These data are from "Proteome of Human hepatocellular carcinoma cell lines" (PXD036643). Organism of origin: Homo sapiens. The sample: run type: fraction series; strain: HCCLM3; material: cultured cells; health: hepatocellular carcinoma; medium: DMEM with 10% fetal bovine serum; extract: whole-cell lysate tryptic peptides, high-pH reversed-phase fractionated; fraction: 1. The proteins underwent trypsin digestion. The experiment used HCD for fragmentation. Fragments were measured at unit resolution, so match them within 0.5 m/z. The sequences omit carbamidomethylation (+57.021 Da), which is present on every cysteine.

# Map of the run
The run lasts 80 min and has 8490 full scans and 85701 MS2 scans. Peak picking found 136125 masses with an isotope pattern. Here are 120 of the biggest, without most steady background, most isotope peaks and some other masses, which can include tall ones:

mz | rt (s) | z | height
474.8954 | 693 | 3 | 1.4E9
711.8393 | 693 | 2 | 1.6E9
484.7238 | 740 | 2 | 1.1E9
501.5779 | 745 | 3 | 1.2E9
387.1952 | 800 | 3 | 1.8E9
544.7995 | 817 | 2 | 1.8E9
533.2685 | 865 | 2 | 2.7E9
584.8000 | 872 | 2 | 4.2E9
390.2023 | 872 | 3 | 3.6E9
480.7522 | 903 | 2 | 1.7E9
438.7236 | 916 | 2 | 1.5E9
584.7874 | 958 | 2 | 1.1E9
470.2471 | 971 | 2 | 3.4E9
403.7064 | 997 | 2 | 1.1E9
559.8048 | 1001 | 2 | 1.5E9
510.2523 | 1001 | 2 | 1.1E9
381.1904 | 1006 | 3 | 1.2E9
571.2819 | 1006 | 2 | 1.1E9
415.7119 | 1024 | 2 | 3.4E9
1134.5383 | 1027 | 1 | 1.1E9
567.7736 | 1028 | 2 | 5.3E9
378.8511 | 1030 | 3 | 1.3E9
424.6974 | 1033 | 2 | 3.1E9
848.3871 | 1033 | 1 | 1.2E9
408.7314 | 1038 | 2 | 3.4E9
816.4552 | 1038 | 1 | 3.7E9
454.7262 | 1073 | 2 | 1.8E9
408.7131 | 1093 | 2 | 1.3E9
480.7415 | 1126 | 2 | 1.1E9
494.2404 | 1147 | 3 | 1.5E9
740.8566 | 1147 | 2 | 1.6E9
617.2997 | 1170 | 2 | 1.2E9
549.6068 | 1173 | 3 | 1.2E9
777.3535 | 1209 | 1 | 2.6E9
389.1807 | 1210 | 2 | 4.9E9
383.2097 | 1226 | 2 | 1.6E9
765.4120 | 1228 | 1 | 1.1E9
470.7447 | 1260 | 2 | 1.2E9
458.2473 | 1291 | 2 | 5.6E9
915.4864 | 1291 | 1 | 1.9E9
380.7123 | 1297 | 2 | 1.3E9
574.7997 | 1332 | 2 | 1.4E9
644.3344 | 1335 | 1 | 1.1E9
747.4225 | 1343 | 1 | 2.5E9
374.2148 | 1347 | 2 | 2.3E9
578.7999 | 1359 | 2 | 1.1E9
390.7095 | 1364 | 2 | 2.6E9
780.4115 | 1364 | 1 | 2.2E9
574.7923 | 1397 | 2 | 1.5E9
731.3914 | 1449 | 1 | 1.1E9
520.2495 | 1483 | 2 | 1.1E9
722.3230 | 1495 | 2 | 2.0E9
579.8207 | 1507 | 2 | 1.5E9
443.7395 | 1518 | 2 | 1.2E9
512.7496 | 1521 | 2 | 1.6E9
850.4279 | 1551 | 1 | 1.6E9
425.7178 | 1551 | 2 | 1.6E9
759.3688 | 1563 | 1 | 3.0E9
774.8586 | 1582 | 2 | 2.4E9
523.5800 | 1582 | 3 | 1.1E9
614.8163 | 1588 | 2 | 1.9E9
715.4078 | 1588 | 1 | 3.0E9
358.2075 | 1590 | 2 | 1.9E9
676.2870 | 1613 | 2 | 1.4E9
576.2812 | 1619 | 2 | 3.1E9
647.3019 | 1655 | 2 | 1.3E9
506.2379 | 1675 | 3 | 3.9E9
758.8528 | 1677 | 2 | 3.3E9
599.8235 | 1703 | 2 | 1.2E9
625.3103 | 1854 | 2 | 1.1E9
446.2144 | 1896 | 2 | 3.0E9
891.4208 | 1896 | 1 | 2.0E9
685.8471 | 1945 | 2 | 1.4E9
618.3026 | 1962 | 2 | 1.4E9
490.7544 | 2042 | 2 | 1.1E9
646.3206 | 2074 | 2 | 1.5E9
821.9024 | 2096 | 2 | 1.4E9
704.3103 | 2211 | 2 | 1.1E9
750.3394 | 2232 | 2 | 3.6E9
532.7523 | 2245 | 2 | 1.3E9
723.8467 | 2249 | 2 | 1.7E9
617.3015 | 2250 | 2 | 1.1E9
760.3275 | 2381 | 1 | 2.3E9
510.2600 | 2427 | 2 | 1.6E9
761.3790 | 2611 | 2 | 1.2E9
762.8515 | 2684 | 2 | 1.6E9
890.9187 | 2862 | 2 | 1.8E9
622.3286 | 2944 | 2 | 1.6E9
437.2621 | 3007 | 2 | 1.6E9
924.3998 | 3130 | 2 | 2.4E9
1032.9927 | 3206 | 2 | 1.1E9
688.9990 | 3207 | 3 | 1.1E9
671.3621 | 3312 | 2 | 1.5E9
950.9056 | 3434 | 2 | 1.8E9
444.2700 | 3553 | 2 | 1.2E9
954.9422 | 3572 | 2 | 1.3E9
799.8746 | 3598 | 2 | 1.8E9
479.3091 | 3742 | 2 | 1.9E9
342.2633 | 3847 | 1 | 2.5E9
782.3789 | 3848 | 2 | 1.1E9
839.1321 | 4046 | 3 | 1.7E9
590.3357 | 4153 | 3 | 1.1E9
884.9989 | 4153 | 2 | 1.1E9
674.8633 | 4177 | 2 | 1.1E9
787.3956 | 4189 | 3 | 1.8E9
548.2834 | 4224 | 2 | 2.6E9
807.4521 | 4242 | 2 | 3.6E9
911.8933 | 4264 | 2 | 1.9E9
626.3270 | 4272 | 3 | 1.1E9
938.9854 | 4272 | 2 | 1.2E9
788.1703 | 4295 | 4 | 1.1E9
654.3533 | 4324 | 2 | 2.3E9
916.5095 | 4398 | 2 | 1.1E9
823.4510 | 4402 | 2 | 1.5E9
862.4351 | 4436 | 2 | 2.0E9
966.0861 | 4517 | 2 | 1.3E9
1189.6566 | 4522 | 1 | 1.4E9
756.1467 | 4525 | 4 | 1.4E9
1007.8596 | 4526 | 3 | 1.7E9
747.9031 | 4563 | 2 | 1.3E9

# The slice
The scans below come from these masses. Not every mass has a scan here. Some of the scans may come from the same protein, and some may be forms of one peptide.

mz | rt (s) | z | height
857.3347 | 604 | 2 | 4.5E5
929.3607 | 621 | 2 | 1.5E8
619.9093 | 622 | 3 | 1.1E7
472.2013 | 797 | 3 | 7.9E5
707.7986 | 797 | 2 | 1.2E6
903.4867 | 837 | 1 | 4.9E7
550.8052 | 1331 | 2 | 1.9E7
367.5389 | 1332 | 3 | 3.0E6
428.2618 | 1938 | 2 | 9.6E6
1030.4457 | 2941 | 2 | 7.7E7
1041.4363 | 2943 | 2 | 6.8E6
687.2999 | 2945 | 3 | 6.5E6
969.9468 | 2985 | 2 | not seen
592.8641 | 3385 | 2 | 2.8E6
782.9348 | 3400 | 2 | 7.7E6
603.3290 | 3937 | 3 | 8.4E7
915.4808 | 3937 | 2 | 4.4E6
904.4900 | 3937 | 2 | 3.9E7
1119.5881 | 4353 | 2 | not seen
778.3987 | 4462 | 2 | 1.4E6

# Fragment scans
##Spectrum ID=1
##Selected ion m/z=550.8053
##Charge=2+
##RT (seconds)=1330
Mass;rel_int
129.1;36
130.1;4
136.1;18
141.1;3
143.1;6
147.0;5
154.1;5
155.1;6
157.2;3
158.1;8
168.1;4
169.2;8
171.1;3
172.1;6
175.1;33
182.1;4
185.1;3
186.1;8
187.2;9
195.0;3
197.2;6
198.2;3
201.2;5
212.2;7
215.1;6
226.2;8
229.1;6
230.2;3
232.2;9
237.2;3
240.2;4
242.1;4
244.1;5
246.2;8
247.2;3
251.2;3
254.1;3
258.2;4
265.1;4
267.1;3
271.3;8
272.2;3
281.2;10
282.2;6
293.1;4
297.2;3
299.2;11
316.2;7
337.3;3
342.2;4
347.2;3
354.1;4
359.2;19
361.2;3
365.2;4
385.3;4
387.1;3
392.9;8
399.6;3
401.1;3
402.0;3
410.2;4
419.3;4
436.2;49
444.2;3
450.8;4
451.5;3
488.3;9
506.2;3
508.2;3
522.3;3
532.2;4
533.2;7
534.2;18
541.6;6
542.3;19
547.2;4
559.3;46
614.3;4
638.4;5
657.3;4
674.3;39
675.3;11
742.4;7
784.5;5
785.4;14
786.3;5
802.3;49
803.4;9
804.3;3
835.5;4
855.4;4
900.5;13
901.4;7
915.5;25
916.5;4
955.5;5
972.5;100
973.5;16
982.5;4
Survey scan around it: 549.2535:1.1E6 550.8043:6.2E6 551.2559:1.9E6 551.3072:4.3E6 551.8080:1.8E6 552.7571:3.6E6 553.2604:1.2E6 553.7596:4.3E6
Peak labels:
  175.1 y1 +R
  246.2 y2 +A
  359.2 y3 +L
  559.3 y5 +SI
  674.3 y6 +D
  802.3 y7 +Q
  915.5 y8 +L
  186.1 b2 +NA
  299.2 b3 +L
  742.4 b7
  855.4 b8 +L
  229.1 y2-17
  342.2 y3-17
  657.3 y6-17
  784.5 y7-18
  785.4 y7-17
  392.9 y7-18(2+)
  168.1 b2-18
  169.2 b2-17
  281.2 b3-18
  410.2 b4-17
  158.1 a2 or y1-17
  271.3 a3 or y5-18(2+)
  675.3 y6+i
  786.3 y7-17+i
  803.4 y7+i
  916.5 y8+i
Likeliest peptide: NALQDSILAR (prob. 0.99)
Source protein: Utrophin (UTRN, P46939)

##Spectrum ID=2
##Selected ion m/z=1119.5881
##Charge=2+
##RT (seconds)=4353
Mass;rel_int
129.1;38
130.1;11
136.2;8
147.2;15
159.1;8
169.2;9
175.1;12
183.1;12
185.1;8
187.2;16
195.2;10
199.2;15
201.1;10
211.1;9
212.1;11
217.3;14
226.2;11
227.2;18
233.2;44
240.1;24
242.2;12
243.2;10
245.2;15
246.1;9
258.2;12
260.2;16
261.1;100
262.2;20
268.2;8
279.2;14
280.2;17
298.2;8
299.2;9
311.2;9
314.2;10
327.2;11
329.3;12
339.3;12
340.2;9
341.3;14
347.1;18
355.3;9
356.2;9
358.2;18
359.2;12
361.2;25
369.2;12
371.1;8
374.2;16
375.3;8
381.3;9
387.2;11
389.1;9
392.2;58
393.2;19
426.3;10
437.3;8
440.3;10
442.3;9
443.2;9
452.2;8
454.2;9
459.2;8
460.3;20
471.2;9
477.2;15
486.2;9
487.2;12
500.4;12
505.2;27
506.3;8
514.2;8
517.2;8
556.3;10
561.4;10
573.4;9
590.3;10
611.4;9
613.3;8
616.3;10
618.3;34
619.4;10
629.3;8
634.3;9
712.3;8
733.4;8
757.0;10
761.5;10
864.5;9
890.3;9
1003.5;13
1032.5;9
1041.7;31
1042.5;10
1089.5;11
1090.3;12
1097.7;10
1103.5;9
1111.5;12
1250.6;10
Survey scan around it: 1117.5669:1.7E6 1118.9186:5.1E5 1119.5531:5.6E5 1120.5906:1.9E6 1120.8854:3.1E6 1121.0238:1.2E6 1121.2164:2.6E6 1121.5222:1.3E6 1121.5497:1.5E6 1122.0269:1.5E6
Peak labels:
  147.2 y1 +K
  260.2 y2 +L
  361.2 y3 +T
  460.3 y4 +V
  733.4 y7 +DGT
  864.5 y8 +M
  1250.6 y11 +EEQ
  261.1 b2 +LF
  392.2 b3 +M
  505.2 b4 +L
  129.1 y1-18
  242.2 y2-18
  442.3 y4-18
  374.2 b3-18
  487.2 b4-18
  233.2 a2
  477.2 a4
  590.3 a5
  561.4 y5 or y10(2+)
  618.3 y6 or b5
  393.2 b3+i
  506.3 b4+i
Likeliest peptide: LFMLLLEKEEQMDGTVTLK (prob. 0.99)
Source protein: DNA damage-binding protein 1 (DDB1, Q16531)

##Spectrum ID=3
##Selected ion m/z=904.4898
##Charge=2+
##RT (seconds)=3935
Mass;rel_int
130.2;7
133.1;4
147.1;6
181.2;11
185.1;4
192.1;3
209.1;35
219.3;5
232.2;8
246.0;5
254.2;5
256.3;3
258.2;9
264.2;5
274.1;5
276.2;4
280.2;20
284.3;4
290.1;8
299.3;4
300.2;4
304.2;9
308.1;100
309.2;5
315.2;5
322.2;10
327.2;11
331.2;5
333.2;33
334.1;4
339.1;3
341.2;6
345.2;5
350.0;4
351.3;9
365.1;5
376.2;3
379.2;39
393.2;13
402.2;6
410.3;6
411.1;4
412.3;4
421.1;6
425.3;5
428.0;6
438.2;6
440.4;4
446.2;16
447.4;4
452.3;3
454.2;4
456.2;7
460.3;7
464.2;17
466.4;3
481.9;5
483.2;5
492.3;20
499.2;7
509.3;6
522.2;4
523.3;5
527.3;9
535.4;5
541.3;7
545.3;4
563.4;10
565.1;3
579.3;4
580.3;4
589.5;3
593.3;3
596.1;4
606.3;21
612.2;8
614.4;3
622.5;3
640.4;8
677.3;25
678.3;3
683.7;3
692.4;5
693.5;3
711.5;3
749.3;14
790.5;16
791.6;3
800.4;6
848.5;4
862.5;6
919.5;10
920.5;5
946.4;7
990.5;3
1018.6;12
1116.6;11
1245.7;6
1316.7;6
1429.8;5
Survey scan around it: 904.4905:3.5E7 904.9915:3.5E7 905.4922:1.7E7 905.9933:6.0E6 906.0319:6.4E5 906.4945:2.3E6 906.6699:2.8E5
Peak labels:
  147.1 y1 +K
  276.2 y2 +E
  333.2 y3 +G
  446.2 y4 +I
  606.3 y5 +C
  677.3 y6 +A
  790.5 y7 +I
  946.4 y9 +GV
  1116.6 y11 +GL
  1245.7 y12 +E
  1316.7 y13 +A
  1429.8 y14 +L
  308.1 b3 +VAH
  379.2 b4 +A
  492.3 b5 +L
  563.4 b6 +A
  692.4 b7 +E
  749.3 b8 +G
  862.5 b9 +L
  919.5 b10 +G
  1018.6 b11 +V
  258.2 y2-18
  315.2 y3-18
  290.1 b3-18
  545.3 b6-18
  280.2 a3
  351.3 a4
  464.2 a5
  535.4 a6
  447.4 y4+i
  678.3 y6+i
  791.6 y7+i
  920.5 b10+i
Likeliest peptide: VAHALAEGLGVIACIGEK (prob. 0.99)
Source protein: Triosephosphate isomerase (TPI1, P60174)

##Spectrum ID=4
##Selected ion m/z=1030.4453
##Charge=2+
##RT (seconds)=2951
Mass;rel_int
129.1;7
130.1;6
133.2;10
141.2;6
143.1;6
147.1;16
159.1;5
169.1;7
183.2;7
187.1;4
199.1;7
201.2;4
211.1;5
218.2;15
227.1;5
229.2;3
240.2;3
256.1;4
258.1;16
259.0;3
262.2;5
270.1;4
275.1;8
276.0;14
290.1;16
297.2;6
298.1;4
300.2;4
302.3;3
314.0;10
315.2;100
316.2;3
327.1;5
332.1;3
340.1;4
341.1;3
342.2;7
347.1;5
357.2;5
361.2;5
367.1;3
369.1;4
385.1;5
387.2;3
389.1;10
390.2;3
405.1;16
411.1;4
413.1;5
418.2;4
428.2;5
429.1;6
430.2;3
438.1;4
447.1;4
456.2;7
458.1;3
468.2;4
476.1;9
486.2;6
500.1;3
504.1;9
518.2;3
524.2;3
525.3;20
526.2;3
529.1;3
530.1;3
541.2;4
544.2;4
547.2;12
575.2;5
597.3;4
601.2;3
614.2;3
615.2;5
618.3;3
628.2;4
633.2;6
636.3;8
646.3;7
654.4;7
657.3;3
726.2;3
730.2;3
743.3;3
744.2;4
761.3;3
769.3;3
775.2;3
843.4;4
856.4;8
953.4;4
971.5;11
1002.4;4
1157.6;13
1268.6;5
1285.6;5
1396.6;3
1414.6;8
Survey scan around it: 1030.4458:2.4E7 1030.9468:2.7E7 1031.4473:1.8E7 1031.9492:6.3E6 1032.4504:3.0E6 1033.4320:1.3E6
Peak labels:
  147.1 y1 +K
  218.2 y2 +A
  315.2 y3 +P
  428.2 y4 +I
  525.3 y5 +P
  654.4 y6 +E
  769.3 y7 +D
  856.4 y8 +S
  971.5 y9 +D
  1157.6 y10 +W
  1285.6 y11 +Q
  1414.6 y12 +E
  143.1 b2 +AA
  258.1 b3 +D
  418.2 b4 +C
  547.2 b5 +E
  646.3 b6 +V
  775.2 b7 +E
  129.1 y1-18
  201.2 y2-17
  297.2 y3-18
  636.3 y6-18
  1268.6 y11-17
  1396.6 y12-18
  240.2 b3-18
  529.1 b5-18
  628.2 b6-18
  618.3 a6
  159.1 immonium W
  526.2 y5+i
Likeliest peptide: AADCEVEQWDSDEPIPAK (prob. 0.99)
Source protein: Glyoxylate reductase/hydroxypyruvate reductase (GRHPR, Q9UBQ7)

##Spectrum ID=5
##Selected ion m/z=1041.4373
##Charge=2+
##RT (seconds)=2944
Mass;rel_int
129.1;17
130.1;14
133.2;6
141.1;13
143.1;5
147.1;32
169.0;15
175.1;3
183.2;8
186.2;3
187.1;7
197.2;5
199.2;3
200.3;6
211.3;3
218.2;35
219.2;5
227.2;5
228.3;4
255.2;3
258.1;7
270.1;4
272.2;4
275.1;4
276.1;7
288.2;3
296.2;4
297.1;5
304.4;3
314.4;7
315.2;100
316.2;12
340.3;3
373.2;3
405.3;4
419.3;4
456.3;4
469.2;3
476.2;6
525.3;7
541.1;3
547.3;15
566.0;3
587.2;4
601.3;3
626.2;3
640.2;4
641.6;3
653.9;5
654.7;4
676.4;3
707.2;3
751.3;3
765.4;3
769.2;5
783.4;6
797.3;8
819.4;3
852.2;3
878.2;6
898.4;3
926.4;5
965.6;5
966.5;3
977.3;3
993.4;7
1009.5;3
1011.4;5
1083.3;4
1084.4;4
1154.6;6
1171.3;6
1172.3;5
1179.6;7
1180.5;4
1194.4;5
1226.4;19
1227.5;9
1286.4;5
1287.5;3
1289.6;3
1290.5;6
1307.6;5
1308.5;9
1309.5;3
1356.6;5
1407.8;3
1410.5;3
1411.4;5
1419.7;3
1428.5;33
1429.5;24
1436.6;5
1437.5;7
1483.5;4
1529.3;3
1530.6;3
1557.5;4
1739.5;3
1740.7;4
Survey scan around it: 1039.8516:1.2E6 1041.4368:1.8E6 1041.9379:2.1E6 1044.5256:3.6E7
Against scan 4, this peptide measures about 21.98 Da heavier. Recurring here: that scan's b2, b3, b5, y1, y2, y3 and y5. Shifted by that mass: that scan's y9 to 993.4, y10 to 1179.6, y11 to 1307.6, y12 to 1436.6.
Peak labels:
  147.1 y1 +K
  218.2 y2 +A
  315.2 y3 +P
  525.3 y5 +PI
  993.4 y9
  1179.6 y10 +W
  1307.6 y11 +Q
  1436.6 y12 +E
  143.1 b2 +AA
  258.1 b3 +D
  547.3 b5 +CE
  1226.4 b10
  1428.5 b12 +SD
  1557.5 b13 +E
  129.1 y1-18
  297.1 y3-18
  1289.6 y11-18
  1290.5 y11-17
  1419.7 y12-17
  1410.5 b12-18
  1411.4 b12-17
  1180.5 y10+i
  1227.5 b10+i
  1429.5 b12+i
Likeliest peptide: AADCEVEQWDSDEPIPAK with a sodium ion in place of a proton (+21.982 Da); the site is not settled (prob. 0.90)
Source protein: Glyoxylate reductase/hydroxypyruvate reductase (GRHPR, Q9UBQ7)

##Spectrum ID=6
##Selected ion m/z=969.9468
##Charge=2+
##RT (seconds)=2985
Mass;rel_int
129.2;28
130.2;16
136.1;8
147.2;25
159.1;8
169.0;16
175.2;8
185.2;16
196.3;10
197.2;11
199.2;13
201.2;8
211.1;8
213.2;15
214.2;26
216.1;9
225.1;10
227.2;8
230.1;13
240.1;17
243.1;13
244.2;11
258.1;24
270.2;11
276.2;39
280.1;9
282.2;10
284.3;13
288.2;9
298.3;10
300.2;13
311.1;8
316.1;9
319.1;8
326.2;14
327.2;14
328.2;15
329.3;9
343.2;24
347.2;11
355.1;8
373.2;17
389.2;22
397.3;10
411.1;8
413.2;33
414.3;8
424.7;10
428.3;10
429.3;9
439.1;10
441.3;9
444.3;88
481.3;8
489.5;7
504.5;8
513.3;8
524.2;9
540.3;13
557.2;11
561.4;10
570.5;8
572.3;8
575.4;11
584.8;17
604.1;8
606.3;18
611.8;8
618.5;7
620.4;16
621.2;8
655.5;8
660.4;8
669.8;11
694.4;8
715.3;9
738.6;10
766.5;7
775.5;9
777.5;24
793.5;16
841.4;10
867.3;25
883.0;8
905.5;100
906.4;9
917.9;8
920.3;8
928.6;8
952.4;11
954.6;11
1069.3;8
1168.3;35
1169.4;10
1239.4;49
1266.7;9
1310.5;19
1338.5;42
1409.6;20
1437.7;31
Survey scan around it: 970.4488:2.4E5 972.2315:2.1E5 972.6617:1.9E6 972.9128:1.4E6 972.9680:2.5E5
Peak labels:
  147.2 y1 +K
  276.2 y2 +E
  389.2 y3 +L
  1266.7 y12
  214.2 b2 +VN
  343.2 b3 +E
  867.3 b9
  1168.3 b12 +GED
  1239.4 b13 +A
  1338.5 b14 +V
  1437.7 b15 +V
  129.2 y1-18
  258.1 y2-18
  197.2 b2-17
  326.2 b3-17
  397.3 b4-17
  540.3 b6-18
  1310.5 a14
  1409.6 a15
  1169.4 b12+i
Likeliest peptide: VNEASGDGDGEDAVVILEK with a sodium ion in place of a proton (+21.982 Da); the site is not settled (prob. 0.90)
Source protein: m7GpppX diphosphatase (DCPS, Q96C86)

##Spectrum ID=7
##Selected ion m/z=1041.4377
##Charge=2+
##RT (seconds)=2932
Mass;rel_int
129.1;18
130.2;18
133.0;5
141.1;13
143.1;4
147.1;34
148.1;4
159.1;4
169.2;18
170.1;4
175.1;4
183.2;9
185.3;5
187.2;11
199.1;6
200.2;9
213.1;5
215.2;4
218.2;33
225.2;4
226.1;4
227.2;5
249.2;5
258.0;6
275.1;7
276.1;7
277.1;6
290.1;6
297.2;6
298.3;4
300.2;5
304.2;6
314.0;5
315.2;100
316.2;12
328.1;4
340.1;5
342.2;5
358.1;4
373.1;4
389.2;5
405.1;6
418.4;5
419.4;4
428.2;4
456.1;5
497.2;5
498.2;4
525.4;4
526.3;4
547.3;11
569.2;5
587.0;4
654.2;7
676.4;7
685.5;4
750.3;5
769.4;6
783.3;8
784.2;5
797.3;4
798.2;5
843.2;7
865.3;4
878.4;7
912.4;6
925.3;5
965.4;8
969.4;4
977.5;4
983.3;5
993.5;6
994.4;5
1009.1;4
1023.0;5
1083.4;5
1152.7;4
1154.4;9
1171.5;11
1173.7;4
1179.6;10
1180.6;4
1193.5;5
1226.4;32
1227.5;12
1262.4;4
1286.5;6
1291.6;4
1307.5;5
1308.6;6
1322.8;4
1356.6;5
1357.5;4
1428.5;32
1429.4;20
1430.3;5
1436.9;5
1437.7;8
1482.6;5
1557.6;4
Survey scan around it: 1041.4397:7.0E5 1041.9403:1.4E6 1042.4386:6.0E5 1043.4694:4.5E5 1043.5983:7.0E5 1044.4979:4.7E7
Peak labels: nothing assigned
Likeliest peptide: no confident match

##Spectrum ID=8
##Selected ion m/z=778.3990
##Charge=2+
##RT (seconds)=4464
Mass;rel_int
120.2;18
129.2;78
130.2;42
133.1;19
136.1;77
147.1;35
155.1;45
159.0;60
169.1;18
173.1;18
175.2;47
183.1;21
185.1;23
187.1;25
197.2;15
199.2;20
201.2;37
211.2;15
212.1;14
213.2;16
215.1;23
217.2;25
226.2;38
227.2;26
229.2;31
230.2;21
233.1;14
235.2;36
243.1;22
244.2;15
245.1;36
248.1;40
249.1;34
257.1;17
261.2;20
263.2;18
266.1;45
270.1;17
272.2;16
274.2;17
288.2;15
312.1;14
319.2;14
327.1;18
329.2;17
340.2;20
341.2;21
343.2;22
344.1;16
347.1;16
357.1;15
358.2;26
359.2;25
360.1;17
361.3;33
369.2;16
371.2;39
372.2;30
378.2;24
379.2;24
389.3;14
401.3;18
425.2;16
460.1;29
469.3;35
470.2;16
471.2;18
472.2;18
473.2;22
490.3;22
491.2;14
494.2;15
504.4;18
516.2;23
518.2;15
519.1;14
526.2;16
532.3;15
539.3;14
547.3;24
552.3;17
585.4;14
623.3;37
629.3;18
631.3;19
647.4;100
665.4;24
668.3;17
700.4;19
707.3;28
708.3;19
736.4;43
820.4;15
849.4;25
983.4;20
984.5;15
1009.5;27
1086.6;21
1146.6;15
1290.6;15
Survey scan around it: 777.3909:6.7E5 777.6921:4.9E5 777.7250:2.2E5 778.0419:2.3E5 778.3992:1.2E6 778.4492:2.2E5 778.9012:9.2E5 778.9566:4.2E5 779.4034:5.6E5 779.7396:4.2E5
Peak labels:
  147.1 y1 +K
  361.3 y3 +LT
  547.3 y4 +W
  707.3 y5 +C
  820.4 y6 +I
  266.1 b2 +HQ
  379.2 b3 +L
  494.2 b4 +D
  623.3 b5 +E
  736.4 b6 +I
  849.4 b7 +I
  1009.5 b8 +C
  129.2 y1-18
  248.1 y2 or b2-18
  1290.6 y10 or b10-18
  159.0 immonium W
Likeliest peptide: HQLDEIICWLTK (prob. 0.99)
Source protein: Utrophin (UTRN, P46939)

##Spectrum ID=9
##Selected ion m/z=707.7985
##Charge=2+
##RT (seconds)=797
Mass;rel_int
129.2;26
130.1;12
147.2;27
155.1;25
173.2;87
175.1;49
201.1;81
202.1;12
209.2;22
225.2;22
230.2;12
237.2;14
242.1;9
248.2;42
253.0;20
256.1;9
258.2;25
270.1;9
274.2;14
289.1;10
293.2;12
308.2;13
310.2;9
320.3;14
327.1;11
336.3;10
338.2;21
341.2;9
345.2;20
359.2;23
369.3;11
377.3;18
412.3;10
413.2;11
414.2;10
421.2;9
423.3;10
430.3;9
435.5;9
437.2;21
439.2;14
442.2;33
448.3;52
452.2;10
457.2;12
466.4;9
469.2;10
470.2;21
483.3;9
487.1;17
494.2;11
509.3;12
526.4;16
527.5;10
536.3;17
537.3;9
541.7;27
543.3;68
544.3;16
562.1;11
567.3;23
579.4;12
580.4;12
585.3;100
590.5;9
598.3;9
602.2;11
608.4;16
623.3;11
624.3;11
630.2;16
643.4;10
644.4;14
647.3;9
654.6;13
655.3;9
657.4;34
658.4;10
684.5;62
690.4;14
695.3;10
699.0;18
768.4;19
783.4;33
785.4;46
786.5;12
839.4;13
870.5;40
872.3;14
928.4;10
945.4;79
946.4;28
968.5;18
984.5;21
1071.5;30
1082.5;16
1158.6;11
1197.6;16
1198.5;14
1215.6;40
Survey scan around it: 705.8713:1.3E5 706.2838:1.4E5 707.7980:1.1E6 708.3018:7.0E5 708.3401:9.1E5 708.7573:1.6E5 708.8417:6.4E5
Peak labels:
  175.1 y1 +R
  274.2 y2 +V
  345.2 y3 +A
  543.3 y5 +PT
  657.4 y6 +N
  785.4 y7 +Q
  945.4 y8 +C
  1082.5 y9 +H
  1197.6 y10 +D
  470.2 b4
  630.2 b5 +C
  872.3 b7 +QN
  768.4 y7-17
  928.4 y8-17
  452.2 b4-18
  602.2 a5
  699.0 prec-18(2+)
  544.3 y5+i
  658.4 y6+i
  786.5 y7+i
  946.4 y8+i
  1198.5 y10+i
Likeliest peptide: GCDHCQNPTAVR (prob. 0.99)
Source protein: ATP-dependent DNA helicase Q5 (RECQL5, O94762)

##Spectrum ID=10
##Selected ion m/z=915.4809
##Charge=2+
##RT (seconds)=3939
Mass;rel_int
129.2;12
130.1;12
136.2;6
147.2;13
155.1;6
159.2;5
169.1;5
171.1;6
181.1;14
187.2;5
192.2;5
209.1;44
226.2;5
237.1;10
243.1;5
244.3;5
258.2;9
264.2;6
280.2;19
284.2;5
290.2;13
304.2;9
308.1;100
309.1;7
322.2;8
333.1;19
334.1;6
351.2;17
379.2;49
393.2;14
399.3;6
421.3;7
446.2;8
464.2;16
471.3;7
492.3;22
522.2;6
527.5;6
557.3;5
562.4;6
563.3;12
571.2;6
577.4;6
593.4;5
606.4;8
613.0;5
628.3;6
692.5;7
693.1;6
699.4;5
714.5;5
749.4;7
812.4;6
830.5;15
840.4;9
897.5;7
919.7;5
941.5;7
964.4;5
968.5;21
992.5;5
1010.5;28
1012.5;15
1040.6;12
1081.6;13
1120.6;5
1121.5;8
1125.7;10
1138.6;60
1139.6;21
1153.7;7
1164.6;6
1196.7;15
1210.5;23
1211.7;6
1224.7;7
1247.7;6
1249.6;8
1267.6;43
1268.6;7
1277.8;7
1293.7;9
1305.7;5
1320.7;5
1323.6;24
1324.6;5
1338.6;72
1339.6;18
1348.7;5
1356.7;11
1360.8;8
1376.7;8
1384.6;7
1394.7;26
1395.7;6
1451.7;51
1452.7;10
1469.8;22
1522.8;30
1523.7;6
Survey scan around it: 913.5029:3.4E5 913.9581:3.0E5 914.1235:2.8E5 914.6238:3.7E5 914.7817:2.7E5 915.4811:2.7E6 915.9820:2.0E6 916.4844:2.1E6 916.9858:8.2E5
Peak labels: nothing assigned
Likeliest peptide: no peptide assigned

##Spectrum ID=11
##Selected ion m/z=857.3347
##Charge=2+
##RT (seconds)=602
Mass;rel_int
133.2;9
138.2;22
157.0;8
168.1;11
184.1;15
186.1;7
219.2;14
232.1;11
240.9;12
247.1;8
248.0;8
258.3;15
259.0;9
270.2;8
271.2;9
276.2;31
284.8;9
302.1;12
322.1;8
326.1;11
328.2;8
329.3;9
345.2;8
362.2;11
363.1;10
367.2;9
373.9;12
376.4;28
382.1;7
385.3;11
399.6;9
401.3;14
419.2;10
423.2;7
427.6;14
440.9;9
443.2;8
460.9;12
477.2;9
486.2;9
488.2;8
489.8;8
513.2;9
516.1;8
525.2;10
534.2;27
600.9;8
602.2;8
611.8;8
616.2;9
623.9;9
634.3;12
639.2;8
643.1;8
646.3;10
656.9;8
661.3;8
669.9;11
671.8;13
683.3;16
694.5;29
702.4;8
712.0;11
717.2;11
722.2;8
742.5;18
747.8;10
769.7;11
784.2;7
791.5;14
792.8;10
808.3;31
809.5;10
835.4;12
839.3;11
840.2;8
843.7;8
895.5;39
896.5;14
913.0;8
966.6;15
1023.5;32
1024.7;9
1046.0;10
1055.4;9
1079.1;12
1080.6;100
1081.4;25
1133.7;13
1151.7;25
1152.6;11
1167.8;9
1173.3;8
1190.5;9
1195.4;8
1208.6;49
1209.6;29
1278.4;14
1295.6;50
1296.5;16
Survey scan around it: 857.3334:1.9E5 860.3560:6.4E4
Peak labels:
  232.1 y2 +GR
  376.4 y4 +GS
  477.2 y5 +T
  534.2 y6 +G
  694.5 y7 +C
  808.3 y8 +N
  895.5 y9 +S
  966.6 y10 +A
  1023.5 y11 +G
  1080.6 y12 +G
  1151.7 y13 +A
  1208.6 y14 +G
  1295.6 y15 +S
  419.2 b5
  634.3 b8 +SGA
  184.1 b3-18
  401.3 b5-18
  488.2 b6-18
  616.2 b8-18
  791.5 y8-17 or a11
  896.5 y9+i
  1024.7 y11+i
  1081.4 y12+i
  1152.6 y13+i
  1209.6 y14+i
  1296.5 y15+i
Likeliest peptide: GSGGCSGAGGASNCGTGSGR (prob. 0.99)
Source protein: Signal peptidase complex subunit 2 (SPCS2, Q15005)

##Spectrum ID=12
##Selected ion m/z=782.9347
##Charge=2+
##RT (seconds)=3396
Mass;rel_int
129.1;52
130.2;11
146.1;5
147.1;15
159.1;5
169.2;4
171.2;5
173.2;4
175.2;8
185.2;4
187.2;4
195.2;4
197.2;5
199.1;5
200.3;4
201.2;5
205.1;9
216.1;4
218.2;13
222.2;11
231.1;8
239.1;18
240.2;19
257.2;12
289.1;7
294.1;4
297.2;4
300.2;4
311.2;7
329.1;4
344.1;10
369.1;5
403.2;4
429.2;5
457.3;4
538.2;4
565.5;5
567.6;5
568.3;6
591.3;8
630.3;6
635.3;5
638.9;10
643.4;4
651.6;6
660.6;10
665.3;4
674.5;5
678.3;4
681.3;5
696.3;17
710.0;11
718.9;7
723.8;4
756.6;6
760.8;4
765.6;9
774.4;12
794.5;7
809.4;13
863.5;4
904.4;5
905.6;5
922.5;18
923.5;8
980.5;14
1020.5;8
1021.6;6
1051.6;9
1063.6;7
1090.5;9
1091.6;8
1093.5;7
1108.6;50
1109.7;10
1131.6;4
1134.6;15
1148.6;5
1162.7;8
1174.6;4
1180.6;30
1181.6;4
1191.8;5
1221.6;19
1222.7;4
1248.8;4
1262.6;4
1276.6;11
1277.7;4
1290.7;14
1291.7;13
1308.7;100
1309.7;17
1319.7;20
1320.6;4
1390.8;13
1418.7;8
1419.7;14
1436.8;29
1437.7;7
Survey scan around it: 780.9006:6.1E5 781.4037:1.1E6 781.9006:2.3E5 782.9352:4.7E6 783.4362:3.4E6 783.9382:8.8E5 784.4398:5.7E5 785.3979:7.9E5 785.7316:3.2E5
Peak labels: nothing assigned
Likeliest peptide: not identified

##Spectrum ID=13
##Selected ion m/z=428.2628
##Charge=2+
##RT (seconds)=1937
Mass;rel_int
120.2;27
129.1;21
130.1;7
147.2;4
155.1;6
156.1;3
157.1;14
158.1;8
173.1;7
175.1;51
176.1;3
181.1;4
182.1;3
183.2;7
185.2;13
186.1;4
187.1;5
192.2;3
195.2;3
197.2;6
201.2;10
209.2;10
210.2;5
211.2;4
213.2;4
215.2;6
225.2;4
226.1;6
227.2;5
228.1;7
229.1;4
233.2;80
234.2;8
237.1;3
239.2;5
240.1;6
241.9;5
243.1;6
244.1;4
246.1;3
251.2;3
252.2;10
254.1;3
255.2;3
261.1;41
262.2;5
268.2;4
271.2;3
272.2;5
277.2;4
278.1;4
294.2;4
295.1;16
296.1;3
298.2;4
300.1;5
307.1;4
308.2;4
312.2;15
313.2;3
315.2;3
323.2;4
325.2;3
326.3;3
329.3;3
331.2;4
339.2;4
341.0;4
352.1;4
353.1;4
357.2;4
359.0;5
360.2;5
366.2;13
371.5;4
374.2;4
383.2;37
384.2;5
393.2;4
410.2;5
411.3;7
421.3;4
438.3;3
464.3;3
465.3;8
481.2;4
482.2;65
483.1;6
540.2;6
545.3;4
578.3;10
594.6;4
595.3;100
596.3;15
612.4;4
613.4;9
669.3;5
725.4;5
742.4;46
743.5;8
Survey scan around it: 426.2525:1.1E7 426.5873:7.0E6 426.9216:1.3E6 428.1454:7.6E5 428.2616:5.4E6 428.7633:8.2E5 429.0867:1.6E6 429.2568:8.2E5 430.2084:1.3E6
Peak labels:
  175.1 y1 +R
  312.2 y2 +H
  383.2 y3 +A
  482.2 y4 +V
  595.3 y5 +L
  742.4 y6 +F
  261.1 b2 +IF
  374.2 b3 +L
  157.1 y1-18
  295.1 y2-17
  366.2 y3-17
  465.3 y4-17
  578.3 y5-17
  725.4 y6-17
  243.1 b2-18
  233.2 a2
  120.2 immonium F
  384.2 y3+i
  483.1 y4+i
  596.3 y5+i
  743.5 y6+i
Likeliest peptide: IFLVAHR (prob. 0.99)
Source protein: Signal peptidase complex subunit 2 (SPCS2, Q15005)

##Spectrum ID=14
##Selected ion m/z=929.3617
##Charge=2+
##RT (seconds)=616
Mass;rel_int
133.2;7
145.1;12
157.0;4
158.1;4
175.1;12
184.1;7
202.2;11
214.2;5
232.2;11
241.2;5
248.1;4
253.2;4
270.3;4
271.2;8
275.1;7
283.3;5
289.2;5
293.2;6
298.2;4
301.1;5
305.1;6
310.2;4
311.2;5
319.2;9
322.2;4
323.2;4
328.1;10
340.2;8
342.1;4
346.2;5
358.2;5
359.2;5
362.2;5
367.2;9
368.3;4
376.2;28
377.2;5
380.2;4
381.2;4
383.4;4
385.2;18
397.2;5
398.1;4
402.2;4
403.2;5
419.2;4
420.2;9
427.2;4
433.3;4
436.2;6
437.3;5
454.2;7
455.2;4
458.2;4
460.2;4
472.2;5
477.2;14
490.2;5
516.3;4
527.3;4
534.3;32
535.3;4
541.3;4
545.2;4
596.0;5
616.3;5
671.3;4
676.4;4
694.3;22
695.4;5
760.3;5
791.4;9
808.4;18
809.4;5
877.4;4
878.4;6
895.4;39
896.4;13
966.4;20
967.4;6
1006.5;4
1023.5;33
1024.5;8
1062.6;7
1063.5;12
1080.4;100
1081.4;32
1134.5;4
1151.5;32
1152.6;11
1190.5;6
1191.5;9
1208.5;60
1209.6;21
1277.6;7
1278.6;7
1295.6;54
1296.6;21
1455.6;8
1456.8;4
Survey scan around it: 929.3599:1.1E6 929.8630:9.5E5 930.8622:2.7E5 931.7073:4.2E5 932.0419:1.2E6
Compared with scan 11, this peptide measures about 144.05 Da heavier. Recurring here: that scan's y8, y9, y10, y11, y12, y13, y14 and y15.
Peak labels:
  175.1 y1 +R
  232.2 y2 +G
  319.2 y3 +S
  376.2 y4 +G
  477.2 y5 +T
  534.3 y6 +G
  694.3 y7 +C
  808.4 y8 +N
  895.4 y9 +S
  966.4 y10 +A
  1023.5 y11 +G
  1080.4 y12 +G
  1151.5 y13 +A
  1208.5 y14 +G
  1295.6 y15 +S
  1455.6 y16 +C
  145.1 b2 +SG
  202.2 b3 +G
  289.2 b4 +S
  346.2 b5 +G
  403.2 b6 +G
  214.2 y2-18
  301.1 y3-18
  358.2 y4-18
  359.2 y4-17
  460.2 y5-17
  516.3 y6-18
  676.4 y7-18
  791.4 y8-17
  878.4 y9-17
  1006.5 y11-17
  1062.6 y12-18
  1063.5 y12-17
  1134.5 y13-17
  1190.5 y14-18
  1191.5 y14-17
  1277.6 y15-18
  184.1 b3-18
  271.2 b4-18
  328.1 b5-18
  385.2 b6-18
  545.2 b7-18
  760.3 b10-18
  377.2 y4+i
  695.4 y7+i
  809.4 y8+i
  896.4 y9+i
  967.4 y10+i
  1024.5 y11+i
  1081.4 y12+i
  1152.6 y13+i
  1209.6 y14+i
  1296.6 y15+i
  1456.8 y16+i
Likeliest peptide: SGGSGGCSGAGGASNCGTGSGR (prob. 0.99)
Source protein: Signal peptidase complex subunit 2 (SPCS2, Q15005)

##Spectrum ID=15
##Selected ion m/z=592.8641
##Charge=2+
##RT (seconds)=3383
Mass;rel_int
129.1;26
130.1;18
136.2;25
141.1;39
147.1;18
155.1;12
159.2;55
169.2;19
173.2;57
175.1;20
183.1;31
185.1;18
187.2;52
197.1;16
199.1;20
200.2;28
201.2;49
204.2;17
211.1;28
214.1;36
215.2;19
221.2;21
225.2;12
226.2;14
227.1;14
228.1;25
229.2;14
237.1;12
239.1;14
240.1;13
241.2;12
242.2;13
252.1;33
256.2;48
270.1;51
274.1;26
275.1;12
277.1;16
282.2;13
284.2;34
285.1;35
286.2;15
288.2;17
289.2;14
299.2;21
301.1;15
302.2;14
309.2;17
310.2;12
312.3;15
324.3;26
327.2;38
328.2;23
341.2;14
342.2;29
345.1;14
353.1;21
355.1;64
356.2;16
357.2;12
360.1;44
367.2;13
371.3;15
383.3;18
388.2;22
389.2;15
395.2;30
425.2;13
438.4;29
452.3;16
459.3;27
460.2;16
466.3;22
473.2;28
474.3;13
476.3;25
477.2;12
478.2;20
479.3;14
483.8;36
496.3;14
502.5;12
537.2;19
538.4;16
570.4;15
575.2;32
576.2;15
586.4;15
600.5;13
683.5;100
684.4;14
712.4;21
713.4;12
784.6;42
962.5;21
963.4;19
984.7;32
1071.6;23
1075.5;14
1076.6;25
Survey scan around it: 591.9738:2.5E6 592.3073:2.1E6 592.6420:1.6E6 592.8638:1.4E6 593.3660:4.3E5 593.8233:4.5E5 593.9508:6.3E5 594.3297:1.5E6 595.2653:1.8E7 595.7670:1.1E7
Peak labels:
  147.1 y1 +K
  360.1 y4 +AAA
  473.2 y5 +I
  586.4 y6 +L
  683.5 y7 +P
  784.6 y8 +T
  984.7 y10 +SL
  1071.6 y11 +S
  201.2 b2 +LS
  288.2 b3 +S
  502.5 b5 +LT
  712.4 b7 +PL
  129.1 y1-18
  200.2 y2-18
  183.1 b2-18
  270.1 b3-18
  383.3 b4-18
  173.2 a2
  342.2 y4-18 or y7(2+)
  684.4 y7+i
  713.4 b7+i
Likeliest peptide: LSSLTPLIAAAK (prob. 0.99)
Source protein: Serine/threonine-protein kinase PAK 1 (PAK1, Q13153)

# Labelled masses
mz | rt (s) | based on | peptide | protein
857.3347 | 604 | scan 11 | GSGGCSGAGGASNCGTGSGR | SPCS2
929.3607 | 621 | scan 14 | SGGSGGCSGAGGASNCGTGSGR | SPCS2
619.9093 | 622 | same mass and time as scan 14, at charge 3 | SGGSGGCSGAGGASNCGTGSGR | SPCS2
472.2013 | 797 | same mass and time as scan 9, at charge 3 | GCDHCQNPTAVR | RECQL5
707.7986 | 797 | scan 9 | GCDHCQNPTAVR | RECQL5
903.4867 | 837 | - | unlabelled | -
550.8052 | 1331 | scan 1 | NALQDSILAR | UTRN
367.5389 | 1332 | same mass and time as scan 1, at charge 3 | NALQDSILAR | UTRN
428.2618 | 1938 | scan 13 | IFLVAHR | SPCS2
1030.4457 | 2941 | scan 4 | AADCEVEQWDSDEPIPAK | GRHPR
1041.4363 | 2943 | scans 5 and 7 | AADCEVEQWDSDEPIPAK with a sodium ion in place of a proton (+21.982 Da) (unlocalised) | GRHPR
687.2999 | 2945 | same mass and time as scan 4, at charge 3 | AADCEVEQWDSDEPIPAK | GRHPR
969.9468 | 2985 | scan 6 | VNEASGDGDGEDAVVILEK with a sodium ion in place of a proton (+21.982 Da) (unlocalised) | DCPS
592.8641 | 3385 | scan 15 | LSSLTPLIAAAK | PAK1
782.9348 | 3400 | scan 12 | unlabelled | -
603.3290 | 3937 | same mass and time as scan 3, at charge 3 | VAHALAEGLGVIACIGEK | TPI1
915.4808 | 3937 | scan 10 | unlabelled | -
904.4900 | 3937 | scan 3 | VAHALAEGLGVIACIGEK | TPI1
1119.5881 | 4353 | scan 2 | LFMLLLEKEEQMDGTVTLK | DDB1
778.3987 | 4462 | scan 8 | HQLDEIICWLTK | UTRN

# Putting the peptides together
- Scans 1 and 8: 2 peptides of Utrophin (UTRN, P46939). These scans cover residues 2091-2102 and 2477-2486 of its 3433 residues.
- Scans 11, 13 and 14: 3 peptides of Signal peptidase complex subunit 2 (SPCS2, Q15005). These scans cover residues 11-32 and 139-145 of its 226 residues.